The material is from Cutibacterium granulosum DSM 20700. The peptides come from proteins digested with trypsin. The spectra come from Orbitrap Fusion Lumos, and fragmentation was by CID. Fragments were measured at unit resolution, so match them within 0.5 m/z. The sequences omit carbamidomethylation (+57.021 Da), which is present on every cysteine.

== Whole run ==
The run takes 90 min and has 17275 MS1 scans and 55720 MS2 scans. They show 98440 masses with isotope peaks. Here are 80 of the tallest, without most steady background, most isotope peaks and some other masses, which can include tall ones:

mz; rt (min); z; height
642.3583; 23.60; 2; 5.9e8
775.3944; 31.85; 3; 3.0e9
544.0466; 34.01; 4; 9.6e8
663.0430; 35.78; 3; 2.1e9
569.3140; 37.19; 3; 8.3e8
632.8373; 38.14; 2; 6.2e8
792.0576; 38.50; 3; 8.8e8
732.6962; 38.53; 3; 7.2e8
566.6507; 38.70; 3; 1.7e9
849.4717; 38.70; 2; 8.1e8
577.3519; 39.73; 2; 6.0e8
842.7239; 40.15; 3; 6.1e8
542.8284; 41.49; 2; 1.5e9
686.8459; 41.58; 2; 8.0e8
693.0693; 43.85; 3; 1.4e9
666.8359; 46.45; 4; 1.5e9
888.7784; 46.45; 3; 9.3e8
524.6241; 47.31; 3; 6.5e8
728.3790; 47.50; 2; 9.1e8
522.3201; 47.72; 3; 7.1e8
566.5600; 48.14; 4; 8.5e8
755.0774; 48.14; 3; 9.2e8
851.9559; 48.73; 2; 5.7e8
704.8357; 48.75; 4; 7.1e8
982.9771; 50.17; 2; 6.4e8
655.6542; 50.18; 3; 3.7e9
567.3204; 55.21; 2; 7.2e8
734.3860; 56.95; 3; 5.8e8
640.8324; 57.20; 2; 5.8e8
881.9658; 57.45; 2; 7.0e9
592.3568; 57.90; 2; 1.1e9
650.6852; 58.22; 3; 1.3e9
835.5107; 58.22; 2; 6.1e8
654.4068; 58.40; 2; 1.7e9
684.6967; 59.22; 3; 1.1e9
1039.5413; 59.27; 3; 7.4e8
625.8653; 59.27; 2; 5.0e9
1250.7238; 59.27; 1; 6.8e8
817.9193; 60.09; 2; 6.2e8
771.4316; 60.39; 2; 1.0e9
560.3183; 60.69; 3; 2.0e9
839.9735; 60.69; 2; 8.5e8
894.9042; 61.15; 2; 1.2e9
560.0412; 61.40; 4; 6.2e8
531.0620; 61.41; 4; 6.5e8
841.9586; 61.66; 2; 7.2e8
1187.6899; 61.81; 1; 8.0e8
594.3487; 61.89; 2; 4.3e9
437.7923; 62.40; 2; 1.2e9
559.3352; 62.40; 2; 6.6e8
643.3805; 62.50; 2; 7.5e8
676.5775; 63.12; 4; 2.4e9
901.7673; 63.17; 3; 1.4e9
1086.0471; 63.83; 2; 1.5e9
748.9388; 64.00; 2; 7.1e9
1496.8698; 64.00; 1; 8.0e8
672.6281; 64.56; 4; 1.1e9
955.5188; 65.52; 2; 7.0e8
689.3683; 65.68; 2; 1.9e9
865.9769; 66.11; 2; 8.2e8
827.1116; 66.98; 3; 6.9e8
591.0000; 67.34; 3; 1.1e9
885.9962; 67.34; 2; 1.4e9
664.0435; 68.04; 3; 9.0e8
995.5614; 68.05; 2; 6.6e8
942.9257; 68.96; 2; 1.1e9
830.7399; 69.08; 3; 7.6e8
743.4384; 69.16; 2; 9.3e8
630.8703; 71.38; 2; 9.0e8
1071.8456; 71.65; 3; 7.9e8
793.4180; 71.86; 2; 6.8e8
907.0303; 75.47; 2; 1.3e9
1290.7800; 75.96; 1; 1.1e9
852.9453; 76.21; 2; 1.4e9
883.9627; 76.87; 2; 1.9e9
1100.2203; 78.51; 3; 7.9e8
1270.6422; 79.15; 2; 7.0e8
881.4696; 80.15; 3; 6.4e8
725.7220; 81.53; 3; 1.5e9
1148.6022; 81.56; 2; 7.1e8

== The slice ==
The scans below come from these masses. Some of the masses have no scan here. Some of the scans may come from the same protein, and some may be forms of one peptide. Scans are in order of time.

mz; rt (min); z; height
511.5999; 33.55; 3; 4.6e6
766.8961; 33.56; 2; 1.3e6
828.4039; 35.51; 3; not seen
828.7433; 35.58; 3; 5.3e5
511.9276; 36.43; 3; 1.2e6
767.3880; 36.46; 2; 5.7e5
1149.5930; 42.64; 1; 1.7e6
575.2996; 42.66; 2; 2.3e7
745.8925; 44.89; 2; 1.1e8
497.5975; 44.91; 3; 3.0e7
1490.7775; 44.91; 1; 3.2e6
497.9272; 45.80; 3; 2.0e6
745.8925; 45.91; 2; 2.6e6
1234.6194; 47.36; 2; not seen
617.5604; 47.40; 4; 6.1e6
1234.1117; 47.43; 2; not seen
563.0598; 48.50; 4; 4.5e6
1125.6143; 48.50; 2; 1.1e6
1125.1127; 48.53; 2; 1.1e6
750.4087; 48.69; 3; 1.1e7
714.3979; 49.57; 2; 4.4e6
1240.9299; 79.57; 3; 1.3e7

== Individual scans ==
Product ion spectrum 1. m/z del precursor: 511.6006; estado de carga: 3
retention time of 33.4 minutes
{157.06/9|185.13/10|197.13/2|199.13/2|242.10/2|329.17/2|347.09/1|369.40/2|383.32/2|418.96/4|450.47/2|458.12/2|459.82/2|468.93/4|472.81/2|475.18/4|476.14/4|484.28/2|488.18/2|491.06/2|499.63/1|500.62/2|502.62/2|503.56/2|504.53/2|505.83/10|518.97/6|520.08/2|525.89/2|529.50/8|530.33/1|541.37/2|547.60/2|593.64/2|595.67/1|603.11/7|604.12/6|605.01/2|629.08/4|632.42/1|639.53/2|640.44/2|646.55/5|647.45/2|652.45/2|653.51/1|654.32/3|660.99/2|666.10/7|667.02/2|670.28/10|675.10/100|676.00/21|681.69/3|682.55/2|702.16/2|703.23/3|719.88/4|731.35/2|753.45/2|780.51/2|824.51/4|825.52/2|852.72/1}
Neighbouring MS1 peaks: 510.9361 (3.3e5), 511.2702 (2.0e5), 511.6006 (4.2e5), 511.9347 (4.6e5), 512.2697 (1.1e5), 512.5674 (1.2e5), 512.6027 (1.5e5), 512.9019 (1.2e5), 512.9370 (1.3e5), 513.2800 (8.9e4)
Sequence: AIGSFLENDRSPAR [very strong]
Peak identities: 472.81 = y8++, 529.50 = y9++, 603.11 = y10++, 646.55 = y11++, 675.10 = y12++, 185.13 = b2+, 476.14 = b5+, 157.06 = a2+ or y1-H2O+, 505.83 = precursor-H2O+++

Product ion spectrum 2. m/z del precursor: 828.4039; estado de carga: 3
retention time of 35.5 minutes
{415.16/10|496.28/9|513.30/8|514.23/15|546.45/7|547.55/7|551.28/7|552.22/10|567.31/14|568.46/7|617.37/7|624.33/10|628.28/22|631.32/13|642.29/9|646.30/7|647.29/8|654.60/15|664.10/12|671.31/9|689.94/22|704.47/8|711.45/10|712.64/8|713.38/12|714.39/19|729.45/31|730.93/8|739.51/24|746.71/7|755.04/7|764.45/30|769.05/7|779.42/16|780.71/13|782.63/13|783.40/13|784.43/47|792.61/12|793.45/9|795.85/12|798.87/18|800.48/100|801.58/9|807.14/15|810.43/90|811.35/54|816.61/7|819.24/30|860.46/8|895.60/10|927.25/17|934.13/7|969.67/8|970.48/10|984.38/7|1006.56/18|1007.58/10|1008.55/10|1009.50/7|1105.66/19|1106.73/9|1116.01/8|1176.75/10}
Sequence: TSTGFHPAGGASVHAVELM(+15.99)AGTVGGR [strong]
Peak identities: 546.45 = y6+, 617.37 = y7+, 764.45 = y8+, 1006.56 = y10+, 1105.66 = y11+, 1176.75 = y12+, 927.25 = y20++, 713.38 = y22+++, 631.32 = b6+, 984.38 = b11+, 654.60 = b14++, 689.94 = b15++, 739.51 = b16++, 934.13 = b19++, 969.67 = b20++, 860.46 = b18++ or y9-NH3+, 1007.58 = y10+ isotope, 1106.73 = y11+ isotope

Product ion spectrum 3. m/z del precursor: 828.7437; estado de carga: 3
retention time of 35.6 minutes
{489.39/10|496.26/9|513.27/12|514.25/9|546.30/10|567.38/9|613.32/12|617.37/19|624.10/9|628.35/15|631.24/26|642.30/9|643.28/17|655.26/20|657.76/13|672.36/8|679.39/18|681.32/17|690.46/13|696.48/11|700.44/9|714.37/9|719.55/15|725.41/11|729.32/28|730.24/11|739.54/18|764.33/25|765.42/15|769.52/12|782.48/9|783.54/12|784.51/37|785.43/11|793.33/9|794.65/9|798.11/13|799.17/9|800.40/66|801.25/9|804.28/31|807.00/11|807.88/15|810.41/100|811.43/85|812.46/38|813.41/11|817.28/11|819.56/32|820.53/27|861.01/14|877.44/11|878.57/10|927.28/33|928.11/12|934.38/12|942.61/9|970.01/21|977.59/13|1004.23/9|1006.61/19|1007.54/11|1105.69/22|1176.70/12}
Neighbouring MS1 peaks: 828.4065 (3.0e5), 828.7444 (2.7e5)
Sequence: TSTGFHPAGGASVHAVELM(+15.99)AGTVGGR at M+1 [very strong]
Peak identities: 489.39 = y5+, 546.30 = y6+, 617.37 = y7+, 764.33 = y8+, 877.44 = y9+, 1006.61 = y10+, 1105.69 = y11+, 1176.70 = y12+, 927.28 = y20++, 631.24 = b6+, 739.54 = b16++, 804.28 = b17++, 613.32 = b6-H2O+, 765.42 = y8+ isotope, 1007.54 = y10+ isotope

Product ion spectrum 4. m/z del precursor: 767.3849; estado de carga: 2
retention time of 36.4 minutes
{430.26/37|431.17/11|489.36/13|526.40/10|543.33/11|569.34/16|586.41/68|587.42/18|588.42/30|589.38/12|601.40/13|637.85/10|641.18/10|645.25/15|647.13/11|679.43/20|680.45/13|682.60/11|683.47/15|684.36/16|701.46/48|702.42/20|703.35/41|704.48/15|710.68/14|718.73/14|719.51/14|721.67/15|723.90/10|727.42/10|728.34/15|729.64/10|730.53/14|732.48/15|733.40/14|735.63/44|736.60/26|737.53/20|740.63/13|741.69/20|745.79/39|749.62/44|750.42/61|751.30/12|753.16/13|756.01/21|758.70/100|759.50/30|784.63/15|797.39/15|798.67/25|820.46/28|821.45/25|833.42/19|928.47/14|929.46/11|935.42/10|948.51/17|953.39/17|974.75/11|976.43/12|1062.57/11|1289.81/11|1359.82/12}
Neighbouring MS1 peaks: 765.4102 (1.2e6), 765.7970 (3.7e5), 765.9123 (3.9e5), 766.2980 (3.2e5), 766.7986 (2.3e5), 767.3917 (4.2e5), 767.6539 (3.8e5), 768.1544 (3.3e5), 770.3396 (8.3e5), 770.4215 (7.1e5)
Sequence: AIGSFLEN(+0.98)DRSPAR [very strong]
Peak identities: 430.26 = y4+, 586.41 = y5+, 701.46 = y6+, 589.38 = b6+, 833.42 = b8+, 948.51 = b9+, 1359.82 = b13+, 569.34 = y5-NH3+, 684.36 = y6-NH3+, 928.47 = y8-NH3+, 758.70 = precursor-H2O++, 431.17 = y4+ isotope, 587.42 = y5+ isotope, 702.42 = y6+ isotope

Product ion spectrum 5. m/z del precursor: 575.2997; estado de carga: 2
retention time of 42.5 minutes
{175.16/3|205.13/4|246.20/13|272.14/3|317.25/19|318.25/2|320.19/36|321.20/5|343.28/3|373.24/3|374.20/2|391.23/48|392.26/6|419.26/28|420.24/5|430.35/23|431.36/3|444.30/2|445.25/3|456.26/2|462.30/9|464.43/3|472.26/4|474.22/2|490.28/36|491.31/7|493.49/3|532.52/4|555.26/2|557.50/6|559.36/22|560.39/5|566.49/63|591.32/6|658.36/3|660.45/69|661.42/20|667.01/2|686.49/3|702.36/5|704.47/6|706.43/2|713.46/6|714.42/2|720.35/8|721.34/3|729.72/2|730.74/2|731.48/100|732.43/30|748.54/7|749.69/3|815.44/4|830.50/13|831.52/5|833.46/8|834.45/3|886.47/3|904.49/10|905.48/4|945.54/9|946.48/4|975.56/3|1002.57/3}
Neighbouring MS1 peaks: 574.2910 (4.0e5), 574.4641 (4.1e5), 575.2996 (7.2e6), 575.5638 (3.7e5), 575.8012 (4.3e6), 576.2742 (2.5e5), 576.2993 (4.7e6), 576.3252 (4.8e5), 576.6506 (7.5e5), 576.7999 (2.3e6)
Sequence: FGDVATELAAR [very strong]
Peak identities: 175.16 = y1+, 246.20 = y2+, 317.25 = y3+, 430.35 = y4+, 559.36 = y5+, 660.45 = y6+, 731.48 = y7+, 830.50 = y8+, 945.54 = y9+, 1002.57 = y10+, 205.13 = b2+, 320.19 = b3+, 419.26 = b4+, 490.28 = b5+, 591.32 = b6+, 720.35 = b7+, 833.46 = b8+, 904.49 = b9+, 975.56 = b10+, 713.46 = y7-H2O+, 472.26 = b5-H2O+, 702.36 = b7-H2O+, 815.44 = b8-H2O+, 886.47 = b9-H2O+, 391.23 = a4+, 462.30 = a5+, 566.49 = precursor-H2O++, 420.24 = b4+ isotope, 431.36 = y4+ isotope, 491.31 = b5+ isotope, 560.39 = y5+ isotope, 661.42 = y6+ isotope, 721.34 = b7+ isotope, 732.43 = y7+ isotope, 831.52 = y8+ isotope, 834.45 = b8+ isotope, 905.48 = b9+ isotope, 946.48 = y9+ isotope

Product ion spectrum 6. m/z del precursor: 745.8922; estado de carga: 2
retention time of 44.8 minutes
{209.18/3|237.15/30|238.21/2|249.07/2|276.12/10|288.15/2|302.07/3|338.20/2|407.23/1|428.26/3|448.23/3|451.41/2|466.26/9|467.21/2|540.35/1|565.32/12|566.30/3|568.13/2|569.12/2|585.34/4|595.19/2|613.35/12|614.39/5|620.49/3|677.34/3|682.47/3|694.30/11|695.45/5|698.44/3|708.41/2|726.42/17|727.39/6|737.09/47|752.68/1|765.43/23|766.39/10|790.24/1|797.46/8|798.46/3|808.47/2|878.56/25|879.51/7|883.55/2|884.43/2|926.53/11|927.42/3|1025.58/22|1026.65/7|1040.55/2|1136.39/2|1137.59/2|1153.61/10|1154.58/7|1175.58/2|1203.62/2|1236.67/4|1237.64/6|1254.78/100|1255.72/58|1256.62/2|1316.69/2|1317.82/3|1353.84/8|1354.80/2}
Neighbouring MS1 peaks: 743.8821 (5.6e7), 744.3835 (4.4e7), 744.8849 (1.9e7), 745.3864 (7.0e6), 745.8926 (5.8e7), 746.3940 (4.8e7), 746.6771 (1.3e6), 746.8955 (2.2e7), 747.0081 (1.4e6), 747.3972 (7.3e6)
Sequence: HVTQFLAENYLR [very strong]
Peak identities: 565.32 = y4+, 694.30 = y5+, 765.43 = y6+, 878.56 = y7+, 1025.58 = y8+, 1153.61 = y9+, 1254.78 = y10+, 1353.84 = y11+, 237.15 = b2+, 338.20 = b3+, 466.26 = b4+, 613.35 = b5+, 726.42 = b6+, 797.46 = b7+, 926.53 = b8+, 1040.55 = b9+, 1203.62 = b10+, 1316.69 = b11+, 1236.67 = y10-H2O+, 1237.64 = y10-NH3+, 448.23 = b4-H2O+, 708.41 = b6-H2O+, 209.18 = a2+, 585.34 = a5+, 698.44 = a6+, 737.09 = precursor-H2O++, 467.21 = b4+ isotope, 566.30 = y4+ isotope, 614.39 = b5+ isotope, 695.45 = y5+ isotope, 727.39 = b6+ isotope, 766.39 = y6+ isotope, 798.46 = b7+ isotope, 879.51 = y7+ isotope, 927.42 = b8+ isotope, 1026.65 = y8+ isotope, 1154.58 = y9+ isotope, 1255.72 = y10+ isotope, 1317.82 = b11+ isotope, 1354.80 = y11+ isotope

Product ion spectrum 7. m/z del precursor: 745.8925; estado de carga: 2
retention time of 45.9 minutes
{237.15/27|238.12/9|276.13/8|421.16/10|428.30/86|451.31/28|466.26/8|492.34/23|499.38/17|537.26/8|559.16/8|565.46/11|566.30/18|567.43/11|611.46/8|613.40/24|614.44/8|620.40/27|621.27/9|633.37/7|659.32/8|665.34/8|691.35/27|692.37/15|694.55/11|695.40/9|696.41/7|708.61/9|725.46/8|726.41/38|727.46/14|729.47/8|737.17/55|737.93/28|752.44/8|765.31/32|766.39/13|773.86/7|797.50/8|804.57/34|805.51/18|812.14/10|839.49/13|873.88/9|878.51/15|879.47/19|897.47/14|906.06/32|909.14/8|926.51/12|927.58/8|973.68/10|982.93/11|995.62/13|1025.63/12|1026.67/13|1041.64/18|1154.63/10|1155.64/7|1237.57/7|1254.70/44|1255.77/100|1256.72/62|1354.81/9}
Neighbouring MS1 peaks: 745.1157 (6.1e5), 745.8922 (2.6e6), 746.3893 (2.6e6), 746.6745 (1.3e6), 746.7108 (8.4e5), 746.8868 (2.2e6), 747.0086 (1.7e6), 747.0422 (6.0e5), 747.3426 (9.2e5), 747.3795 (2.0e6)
Same precursor as scan 6. Recurring here: scan 6's b6+, b7+, b8+, y4+, y6+, y7+, y8+ and y10+.
Sequence: HVTQFLAENYLR [very strong]
Peak identities: 451.31 = y3+, 565.46 = y4+, 765.31 = y6+, 878.51 = y7+, 1025.63 = y8+, 1254.70 = y10+, 237.15 = b2+, 466.26 = b4+, 613.40 = b5+, 726.41 = b6+, 797.50 = b7+, 926.51 = b8+, 1237.57 = y10-NH3+, 737.17 = precursor-H2O++, 614.44 = b5+ isotope, 727.46 = b6+ isotope, 766.39 = y6+ isotope, 927.58 = b8+ isotope

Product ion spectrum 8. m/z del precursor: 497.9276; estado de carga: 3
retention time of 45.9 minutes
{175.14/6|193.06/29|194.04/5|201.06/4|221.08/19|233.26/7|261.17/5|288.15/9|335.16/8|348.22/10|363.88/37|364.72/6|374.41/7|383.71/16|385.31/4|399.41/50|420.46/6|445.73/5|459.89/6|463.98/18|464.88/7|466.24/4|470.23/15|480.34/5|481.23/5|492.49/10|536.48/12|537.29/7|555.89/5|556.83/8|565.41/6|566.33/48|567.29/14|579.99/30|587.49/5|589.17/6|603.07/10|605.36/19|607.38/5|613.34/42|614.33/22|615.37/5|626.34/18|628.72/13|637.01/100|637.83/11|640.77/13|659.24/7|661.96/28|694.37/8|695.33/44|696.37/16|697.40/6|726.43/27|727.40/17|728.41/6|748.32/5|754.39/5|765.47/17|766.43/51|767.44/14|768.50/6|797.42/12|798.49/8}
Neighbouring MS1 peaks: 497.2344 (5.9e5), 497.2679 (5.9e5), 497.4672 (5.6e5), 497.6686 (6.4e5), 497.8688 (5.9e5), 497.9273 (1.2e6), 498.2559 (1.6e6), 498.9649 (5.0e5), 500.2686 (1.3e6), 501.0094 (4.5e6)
Compared with scan 7, this peptide measures about 0.99 Da heavier. The peaks in common include scan 7's b4+, b5+, b6+ and b7+.
Sequence: HVTQFLAEN(+0.98)YLR [very strong]
Peak identities: 175.14 = y1+, 288.15 = y2+, 566.33 = y4+, 695.33 = y5+, 348.22 = y5++, 766.43 = y6+, 383.71 = y6++, 628.72 = y10++, 466.24 = b4+, 613.34 = b5+, 726.43 = b6+, 363.88 = b6++, 797.42 = b7+, 399.41 = b7++, 463.98 = b8++, 603.07 = b10++, 567.29 = y4+ isotope, 614.33 = b5+ isotope, 696.37 = y5+ isotope, 767.44 = y6+ isotope, 798.49 = b7+ isotope

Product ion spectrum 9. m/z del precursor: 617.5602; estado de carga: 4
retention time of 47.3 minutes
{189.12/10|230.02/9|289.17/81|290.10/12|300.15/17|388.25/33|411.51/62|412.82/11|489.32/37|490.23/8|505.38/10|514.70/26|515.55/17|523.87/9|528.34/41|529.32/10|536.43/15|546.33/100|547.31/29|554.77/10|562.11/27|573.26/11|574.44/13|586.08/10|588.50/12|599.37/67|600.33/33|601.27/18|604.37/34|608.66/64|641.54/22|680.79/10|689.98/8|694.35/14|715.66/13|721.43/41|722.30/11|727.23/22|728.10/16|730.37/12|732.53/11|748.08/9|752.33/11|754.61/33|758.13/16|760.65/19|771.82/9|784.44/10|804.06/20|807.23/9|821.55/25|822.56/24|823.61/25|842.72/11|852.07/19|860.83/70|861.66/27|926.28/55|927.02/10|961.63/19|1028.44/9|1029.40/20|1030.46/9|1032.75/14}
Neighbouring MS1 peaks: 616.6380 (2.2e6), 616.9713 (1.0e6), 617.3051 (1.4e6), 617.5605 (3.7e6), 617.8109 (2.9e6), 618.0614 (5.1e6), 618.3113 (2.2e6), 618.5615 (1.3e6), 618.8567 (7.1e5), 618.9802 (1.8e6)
Relative to scan 2, the neutral mass is about 15.98 Da lighter. The peaks in common include that scan's y6+. Shifted by that mass, divided by the ion's charge: scan 2's b19++ to 926.28, b20++ to 961.63.
Sequence: TSTGFHPAGGASVHAVELMAGTVGGR [very strong]
Peak identities: 289.17 = y3+, 388.25 = y4+, 489.32 = y5+, 546.33 = y6+, 189.12 = b2+, 586.08 = b13++, 804.06 = b17++, 860.83 = b18++, 926.28 = b19++, 961.63 = b20++, 528.34 = y6-H2O+, 599.37 = y7-H2O+, 536.43 = b12++ or b17+++, 689.98 = b15++ or y14-H2O++, 730.37 = y8-H2O+ or b16-H2O++, 490.23 = y5+ isotope, 547.31 = y6+ isotope, 600.33 = y7-H2O+ isotope

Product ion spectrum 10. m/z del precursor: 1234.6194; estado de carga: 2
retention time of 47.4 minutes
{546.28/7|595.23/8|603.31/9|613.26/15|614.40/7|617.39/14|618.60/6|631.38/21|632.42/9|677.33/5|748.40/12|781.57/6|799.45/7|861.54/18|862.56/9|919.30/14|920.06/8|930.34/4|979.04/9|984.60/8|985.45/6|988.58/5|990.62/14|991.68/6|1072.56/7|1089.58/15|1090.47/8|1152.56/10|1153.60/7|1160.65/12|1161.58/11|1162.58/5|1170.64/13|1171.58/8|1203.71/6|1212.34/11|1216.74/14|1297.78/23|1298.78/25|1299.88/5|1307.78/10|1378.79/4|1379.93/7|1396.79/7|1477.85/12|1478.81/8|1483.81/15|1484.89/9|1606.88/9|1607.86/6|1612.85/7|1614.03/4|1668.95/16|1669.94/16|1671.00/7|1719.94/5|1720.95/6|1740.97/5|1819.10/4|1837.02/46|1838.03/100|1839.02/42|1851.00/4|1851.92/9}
Sequence: TSTGFHPAGGASVHAVELMAGTVGGR at M+1 [very strong]
Peak identities: 546.28 = y6+, 617.39 = y7+, 748.40 = y8+, 861.54 = y9+, 990.62 = y10+, 1160.65 = y12+, 1297.78 = y13+, 1396.79 = y14+, 1483.81 = y15+, 1668.95 = y18+, 1837.02 = y20+, 919.30 = y20++, 631.38 = b6+, 799.45 = b8+, 984.60 = b11+, 1170.64 = b13+, 1307.78 = b14+, 1477.85 = b16+, 1606.88 = b17+, 1719.94 = b18+, 1851.00 = b19+, 1072.56 = y11-NH3+, 1379.93 = y14-NH3+, 1819.10 = y20-H2O+, 613.26 = b6-H2O+, 781.57 = b8-H2O+, 1152.56 = b13-H2O+, 603.31 = a6+, 1089.58 = y11+ or y23++, 614.40 = b6-H2O+ isotope, 632.42 = b6+ isotope, 862.56 = y9+ isotope, 991.68 = y10+ isotope, 1153.60 = b13-H2O+ isotope, 1161.58 = y12+ isotope, 1171.58 = b13+ isotope, 1478.81 = b16+ isotope, 1484.89 = y15+ isotope, 1607.86 = b17+ isotope, 1669.94 = y18+ isotope

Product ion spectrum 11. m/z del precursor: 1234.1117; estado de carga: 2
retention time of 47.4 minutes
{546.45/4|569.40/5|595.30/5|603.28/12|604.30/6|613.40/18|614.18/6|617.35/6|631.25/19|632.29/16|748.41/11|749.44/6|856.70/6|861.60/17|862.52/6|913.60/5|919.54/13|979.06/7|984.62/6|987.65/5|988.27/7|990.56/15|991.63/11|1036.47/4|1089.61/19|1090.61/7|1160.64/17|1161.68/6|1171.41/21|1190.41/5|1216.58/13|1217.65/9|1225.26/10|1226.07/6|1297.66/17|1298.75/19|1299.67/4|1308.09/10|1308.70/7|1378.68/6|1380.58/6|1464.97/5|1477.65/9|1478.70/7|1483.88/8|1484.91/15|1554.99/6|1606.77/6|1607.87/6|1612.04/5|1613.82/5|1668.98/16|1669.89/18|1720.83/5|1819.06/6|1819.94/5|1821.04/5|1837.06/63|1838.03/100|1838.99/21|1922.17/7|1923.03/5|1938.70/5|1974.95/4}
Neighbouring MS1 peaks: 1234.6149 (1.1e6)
Against scan 2, the neutral mass is about 15.98 Da lighter. The peaks in common include scan 2's b6+, b11+, y6+ and y7+. Shifted by that mass: that scan's y8+ to 748.41, y10+ to 990.56, y11+ to 1089.61, y12+ to 1160.64.
Sequence: TSTGFHPAGGASVHAVELMAGTVGGR [very strong]
Peak identities: 546.45 = y6+, 617.35 = y7+, 748.41 = y8+, 861.60 = y9+, 990.56 = y10+, 1089.61 = y11+, 1160.64 = y12+, 1297.66 = y13+, 1483.88 = y15+, 1554.99 = y16+, 1612.04 = y17+, 1668.98 = y18+, 1837.06 = y20+, 987.65 = y21++, 631.25 = b6+, 913.60 = b10+, 984.62 = b11+, 1477.65 = b16+, 1606.77 = b17+, 1922.17 = b20+, 1819.06 = y20-H2O+, 613.40 = b6-H2O+, 603.28 = a6+, 1225.26 = precursor-H2O++, 749.44 = y8+ isotope, 862.52 = y9+ isotope, 991.63 = y10+ isotope, 1090.61 = y11+ isotope, 1161.68 = y12+ isotope, 1478.70 = b16+ isotope, 1607.87 = b17+ isotope, 1669.89 = y18+ isotope, 1923.03 = b20+ isotope

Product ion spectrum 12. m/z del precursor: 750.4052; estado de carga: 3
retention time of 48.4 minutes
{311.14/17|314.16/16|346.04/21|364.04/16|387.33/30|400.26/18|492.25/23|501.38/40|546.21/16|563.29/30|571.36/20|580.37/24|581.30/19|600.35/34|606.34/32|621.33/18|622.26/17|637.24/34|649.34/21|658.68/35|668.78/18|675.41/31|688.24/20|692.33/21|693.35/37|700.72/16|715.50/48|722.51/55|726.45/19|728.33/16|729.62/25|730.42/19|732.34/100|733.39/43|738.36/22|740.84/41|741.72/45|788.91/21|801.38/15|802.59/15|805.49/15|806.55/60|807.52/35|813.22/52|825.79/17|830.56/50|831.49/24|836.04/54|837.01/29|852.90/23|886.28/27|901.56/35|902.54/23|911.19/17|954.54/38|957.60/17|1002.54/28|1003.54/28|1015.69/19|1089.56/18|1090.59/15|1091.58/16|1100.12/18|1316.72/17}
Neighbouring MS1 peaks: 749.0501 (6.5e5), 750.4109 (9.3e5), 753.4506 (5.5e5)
Sequence: IIDHTLLKPESTADDVAALAR [strong]
Peak identities: 501.38 = y5+, 600.35 = y6+, 715.50 = y7+, 830.56 = y8+, 901.56 = y9+, 1002.54 = y10+, 1089.56 = y11+, 658.68 = y13++, 722.51 = y14++, 886.28 = y17++, 954.54 = y18++, 580.37 = b5+, 693.35 = b6+, 806.55 = b7+, 825.79 = b15++, 649.34 = y13-H2O++, 807.52 = b7+ isotope, 831.49 = y8+ isotope, 902.54 = y9+ isotope, 1090.59 = y11+ isotope

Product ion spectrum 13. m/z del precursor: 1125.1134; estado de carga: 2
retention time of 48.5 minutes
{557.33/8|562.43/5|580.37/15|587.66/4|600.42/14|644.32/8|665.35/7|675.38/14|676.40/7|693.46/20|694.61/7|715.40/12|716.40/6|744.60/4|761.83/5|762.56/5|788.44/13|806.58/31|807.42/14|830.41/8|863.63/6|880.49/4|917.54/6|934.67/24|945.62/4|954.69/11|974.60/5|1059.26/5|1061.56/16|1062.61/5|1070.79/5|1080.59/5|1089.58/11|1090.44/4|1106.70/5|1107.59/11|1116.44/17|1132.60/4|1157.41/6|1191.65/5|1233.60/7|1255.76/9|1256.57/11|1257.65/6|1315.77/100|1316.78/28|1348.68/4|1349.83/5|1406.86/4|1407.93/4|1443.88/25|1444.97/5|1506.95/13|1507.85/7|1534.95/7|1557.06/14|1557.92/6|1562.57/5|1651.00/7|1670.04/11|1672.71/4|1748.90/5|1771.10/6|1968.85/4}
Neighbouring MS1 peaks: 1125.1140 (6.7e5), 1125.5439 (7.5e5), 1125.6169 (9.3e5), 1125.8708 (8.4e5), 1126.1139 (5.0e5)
Same neutral mass as scan 12, at another charge and at about the same time. Recurring here: that scan's b5+, b6+, b7+, y6+, y7+, y8+, y11+ and y18++.
Sequence: IIDHTLLKPESTADDVAALAR [very strong]
Peak identities: 600.42 = y6+, 715.40 = y7+, 830.41 = y8+, 1089.58 = y11+, 1315.77 = y13+, 1443.88 = y14+, 1557.06 = y15+, 1670.04 = y16+, 1771.10 = y17+, 954.69 = y18++, 580.37 = b5+, 693.46 = b6+, 806.58 = b7+, 934.67 = b8+, 1348.68 = b12+, 1534.95 = b14+, 1748.90 = b16+, 945.62 = y18-H2O++, 562.43 = b5-H2O+, 675.38 = b6-H2O+, 788.44 = b7-H2O+, 917.54 = b8-NH3+, 1506.95 = a14+, 1116.44 = precursor-H2O++, 694.61 = b6+ isotope, 716.40 = y7+ isotope, 807.42 = b7+ isotope, 1090.44 = y11+ isotope, 1316.78 = y13+ isotope, 1444.97 = y14+ isotope, 1557.92 = y15+ isotope

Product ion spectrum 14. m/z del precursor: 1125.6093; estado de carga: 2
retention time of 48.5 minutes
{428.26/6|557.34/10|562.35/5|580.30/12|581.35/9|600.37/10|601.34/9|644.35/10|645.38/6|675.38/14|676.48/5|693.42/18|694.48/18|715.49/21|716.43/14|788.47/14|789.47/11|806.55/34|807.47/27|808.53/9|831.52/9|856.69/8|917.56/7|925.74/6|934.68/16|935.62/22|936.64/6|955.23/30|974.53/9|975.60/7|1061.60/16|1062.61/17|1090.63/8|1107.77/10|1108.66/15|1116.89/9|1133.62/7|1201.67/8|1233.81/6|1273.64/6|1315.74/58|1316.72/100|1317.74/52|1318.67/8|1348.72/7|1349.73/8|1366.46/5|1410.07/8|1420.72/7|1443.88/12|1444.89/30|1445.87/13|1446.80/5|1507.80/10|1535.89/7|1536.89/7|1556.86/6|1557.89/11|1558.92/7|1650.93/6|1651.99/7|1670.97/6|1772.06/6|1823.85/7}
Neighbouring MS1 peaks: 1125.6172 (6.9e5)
Sequence: not identified

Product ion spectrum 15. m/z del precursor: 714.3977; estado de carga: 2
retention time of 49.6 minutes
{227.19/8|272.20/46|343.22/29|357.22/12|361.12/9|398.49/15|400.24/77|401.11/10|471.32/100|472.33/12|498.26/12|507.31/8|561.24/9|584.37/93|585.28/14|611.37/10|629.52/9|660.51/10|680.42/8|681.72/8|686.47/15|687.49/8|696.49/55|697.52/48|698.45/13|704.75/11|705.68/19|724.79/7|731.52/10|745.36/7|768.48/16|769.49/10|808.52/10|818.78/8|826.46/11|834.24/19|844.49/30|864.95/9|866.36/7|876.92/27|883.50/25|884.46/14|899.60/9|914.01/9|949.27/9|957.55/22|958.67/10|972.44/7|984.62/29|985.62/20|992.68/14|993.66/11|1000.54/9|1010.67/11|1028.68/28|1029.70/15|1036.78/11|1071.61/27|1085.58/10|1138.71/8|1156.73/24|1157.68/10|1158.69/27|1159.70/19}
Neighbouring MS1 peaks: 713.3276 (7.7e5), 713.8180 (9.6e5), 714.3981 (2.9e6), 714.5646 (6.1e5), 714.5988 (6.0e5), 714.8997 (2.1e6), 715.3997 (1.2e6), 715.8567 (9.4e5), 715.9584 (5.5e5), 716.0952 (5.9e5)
Sequence: LGVSSTDAILAGAPR [very strong]
Peak identities: 272.20 = y2+, 343.22 = y3+, 400.24 = y4+, 471.32 = y5+, 584.37 = y6+, 768.48 = y8+, 883.50 = y9+, 984.62 = y10+, 1071.61 = y11+, 1158.69 = y12+, 629.52 = y13++, 357.22 = b4+, 731.52 = b8+, 844.49 = b9+, 957.55 = b10+, 1028.68 = b11+, 1085.58 = b12+, 1156.73 = b13+, 680.42 = y7-NH3+, 866.36 = y9-NH3+, 826.46 = b9-H2O+, 1010.67 = b11-H2O+, 1138.71 = b13-H2O+, 705.68 = precursor-H2O++, 401.11 = y4+ isotope, 472.33 = y5+ isotope, 585.28 = y6+ isotope, 769.49 = y8+ isotope, 884.46 = y9+ isotope, 958.67 = b10+ isotope, 985.62 = y10+ isotope, 1029.70 = b11+ isotope, 1157.68 = b13+ isotope, 1159.70 = y12+ isotope

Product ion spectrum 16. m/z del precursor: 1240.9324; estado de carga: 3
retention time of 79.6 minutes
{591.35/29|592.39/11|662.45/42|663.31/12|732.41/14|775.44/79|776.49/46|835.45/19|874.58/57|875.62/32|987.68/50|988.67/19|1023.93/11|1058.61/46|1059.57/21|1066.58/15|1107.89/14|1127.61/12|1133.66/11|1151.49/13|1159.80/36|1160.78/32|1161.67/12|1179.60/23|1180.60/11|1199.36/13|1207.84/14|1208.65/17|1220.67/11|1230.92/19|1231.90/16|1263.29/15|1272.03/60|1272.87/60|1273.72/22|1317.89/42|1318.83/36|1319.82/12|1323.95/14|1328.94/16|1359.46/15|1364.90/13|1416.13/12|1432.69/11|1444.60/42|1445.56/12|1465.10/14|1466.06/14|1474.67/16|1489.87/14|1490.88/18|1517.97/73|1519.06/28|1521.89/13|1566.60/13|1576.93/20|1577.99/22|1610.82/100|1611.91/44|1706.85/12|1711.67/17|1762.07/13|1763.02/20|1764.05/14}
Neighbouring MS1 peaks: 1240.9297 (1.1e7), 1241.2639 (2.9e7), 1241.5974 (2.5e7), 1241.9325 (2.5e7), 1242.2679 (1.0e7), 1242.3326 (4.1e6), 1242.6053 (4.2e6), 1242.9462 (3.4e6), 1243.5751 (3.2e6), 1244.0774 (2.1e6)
Sequence: WDSLGEFCALGACLEHIGQSGDSATALVLASTLDR [very strong]
Peak identities: 591.35 = y5+, 662.45 = y6+, 775.44 = y7+, 874.58 = y8+, 987.68 = y9+, 1058.61 = y10+, 1159.80 = y11+, 1230.92 = y12+, 1317.89 = y13+, 1489.87 = y15+, 1576.93 = y16+, 1762.07 = y18+, 1127.61 = y22++, 1207.84 = y23++, 1272.03 = y25++, 835.45 = b7+, 1066.58 = b9+, 1179.60 = b10+, 1208.65 = a11+, 592.39 = y5+ isotope, 663.31 = y6+ isotope, 776.49 = y7+ isotope, 875.62 = y8+ isotope, 988.67 = y9+ isotope, 1059.57 = y10+ isotope, 1160.78 = y11+ isotope, 1180.60 = b10+ isotope, 1231.90 = y12+ isotope, 1318.83 = y13+ isotope, 1577.99 = y16+ isotope

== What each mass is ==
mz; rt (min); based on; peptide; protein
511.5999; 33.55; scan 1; AIGSFLENDRSPAR; Isocitrate dehydrogenase [NADP] (U1EUH2)
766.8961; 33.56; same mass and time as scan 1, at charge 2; AIGSFLENDRSPAR; Isocitrate dehydrogenase [NADP] (U1EUH2)
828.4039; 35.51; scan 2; TSTGFHPAGGASVHAVELM(+15.99)AGTVGGR; deoC
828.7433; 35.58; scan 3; TSTGFHPAGGASVHAVELM(+15.99)AGTVGGR at M+1; deoC
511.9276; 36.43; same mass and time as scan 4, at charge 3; AIGSFLEN(+0.98)DRSPAR; Isocitrate dehydrogenase [NADP] (U1EUH2)
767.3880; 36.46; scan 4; AIGSFLEN(+0.98)DRSPAR; Isocitrate dehydrogenase [NADP] (U1EUH2)
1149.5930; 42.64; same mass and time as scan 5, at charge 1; FGDVATELAAR; Isocitrate dehydrogenase [NADP] (U1EUH2)
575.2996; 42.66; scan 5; FGDVATELAAR; Isocitrate dehydrogenase [NADP] (U1EUH2)
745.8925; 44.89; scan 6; HVTQFLAENYLR; Isocitrate dehydrogenase [NADP] (U1EUH2)
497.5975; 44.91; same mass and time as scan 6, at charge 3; HVTQFLAENYLR; Isocitrate dehydrogenase [NADP] (U1EUH2)
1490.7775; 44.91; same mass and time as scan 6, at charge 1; HVTQFLAENYLR; Isocitrate dehydrogenase [NADP] (U1EUH2)
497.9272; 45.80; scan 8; HVTQFLAEN(+0.98)YLR; Isocitrate dehydrogenase [NADP] (U1EUH2)
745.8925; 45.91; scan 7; HVTQFLAENYLR; Isocitrate dehydrogenase [NADP] (U1EUH2)
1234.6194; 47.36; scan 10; TSTGFHPAGGASVHAVELMAGTVGGR at M+1; deoC
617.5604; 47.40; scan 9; TSTGFHPAGGASVHAVELMAGTVGGR; deoC
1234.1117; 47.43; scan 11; TSTGFHPAGGASVHAVELMAGTVGGR; deoC
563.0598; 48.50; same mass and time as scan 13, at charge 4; IIDHTLLKPESTADDVAALAR; deoC
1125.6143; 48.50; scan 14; unknown; -
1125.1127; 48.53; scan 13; IIDHTLLKPESTADDVAALAR; deoC
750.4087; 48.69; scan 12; IIDHTLLKPESTADDVAALAR; deoC
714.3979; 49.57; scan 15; LGVSSTDAILAGAPR; deoC
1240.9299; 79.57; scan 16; WDSLGEFCALGACLEHIGQSGDSATALVLASTLDR; Isocitrate dehydrogenase [NADP] (U1EUH2)

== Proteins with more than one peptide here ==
- Scans 1, 4, 5, 6, 7, 8 and 16: 4 peptides of Isocitrate dehydrogenase [NADP] (H641_08677, U1EUH2). These scans cover residues 585-645 and 680-690 of its 736 residues.
- Scans 2, 3, 9, 10, 11, 12, 13 and 15: 3 peptides of Deoxyribose-phosphate aldolase (deoC, U1FBQ4). These scans cover residues 13-33, 158-183 and 209-223 of its 225 residues.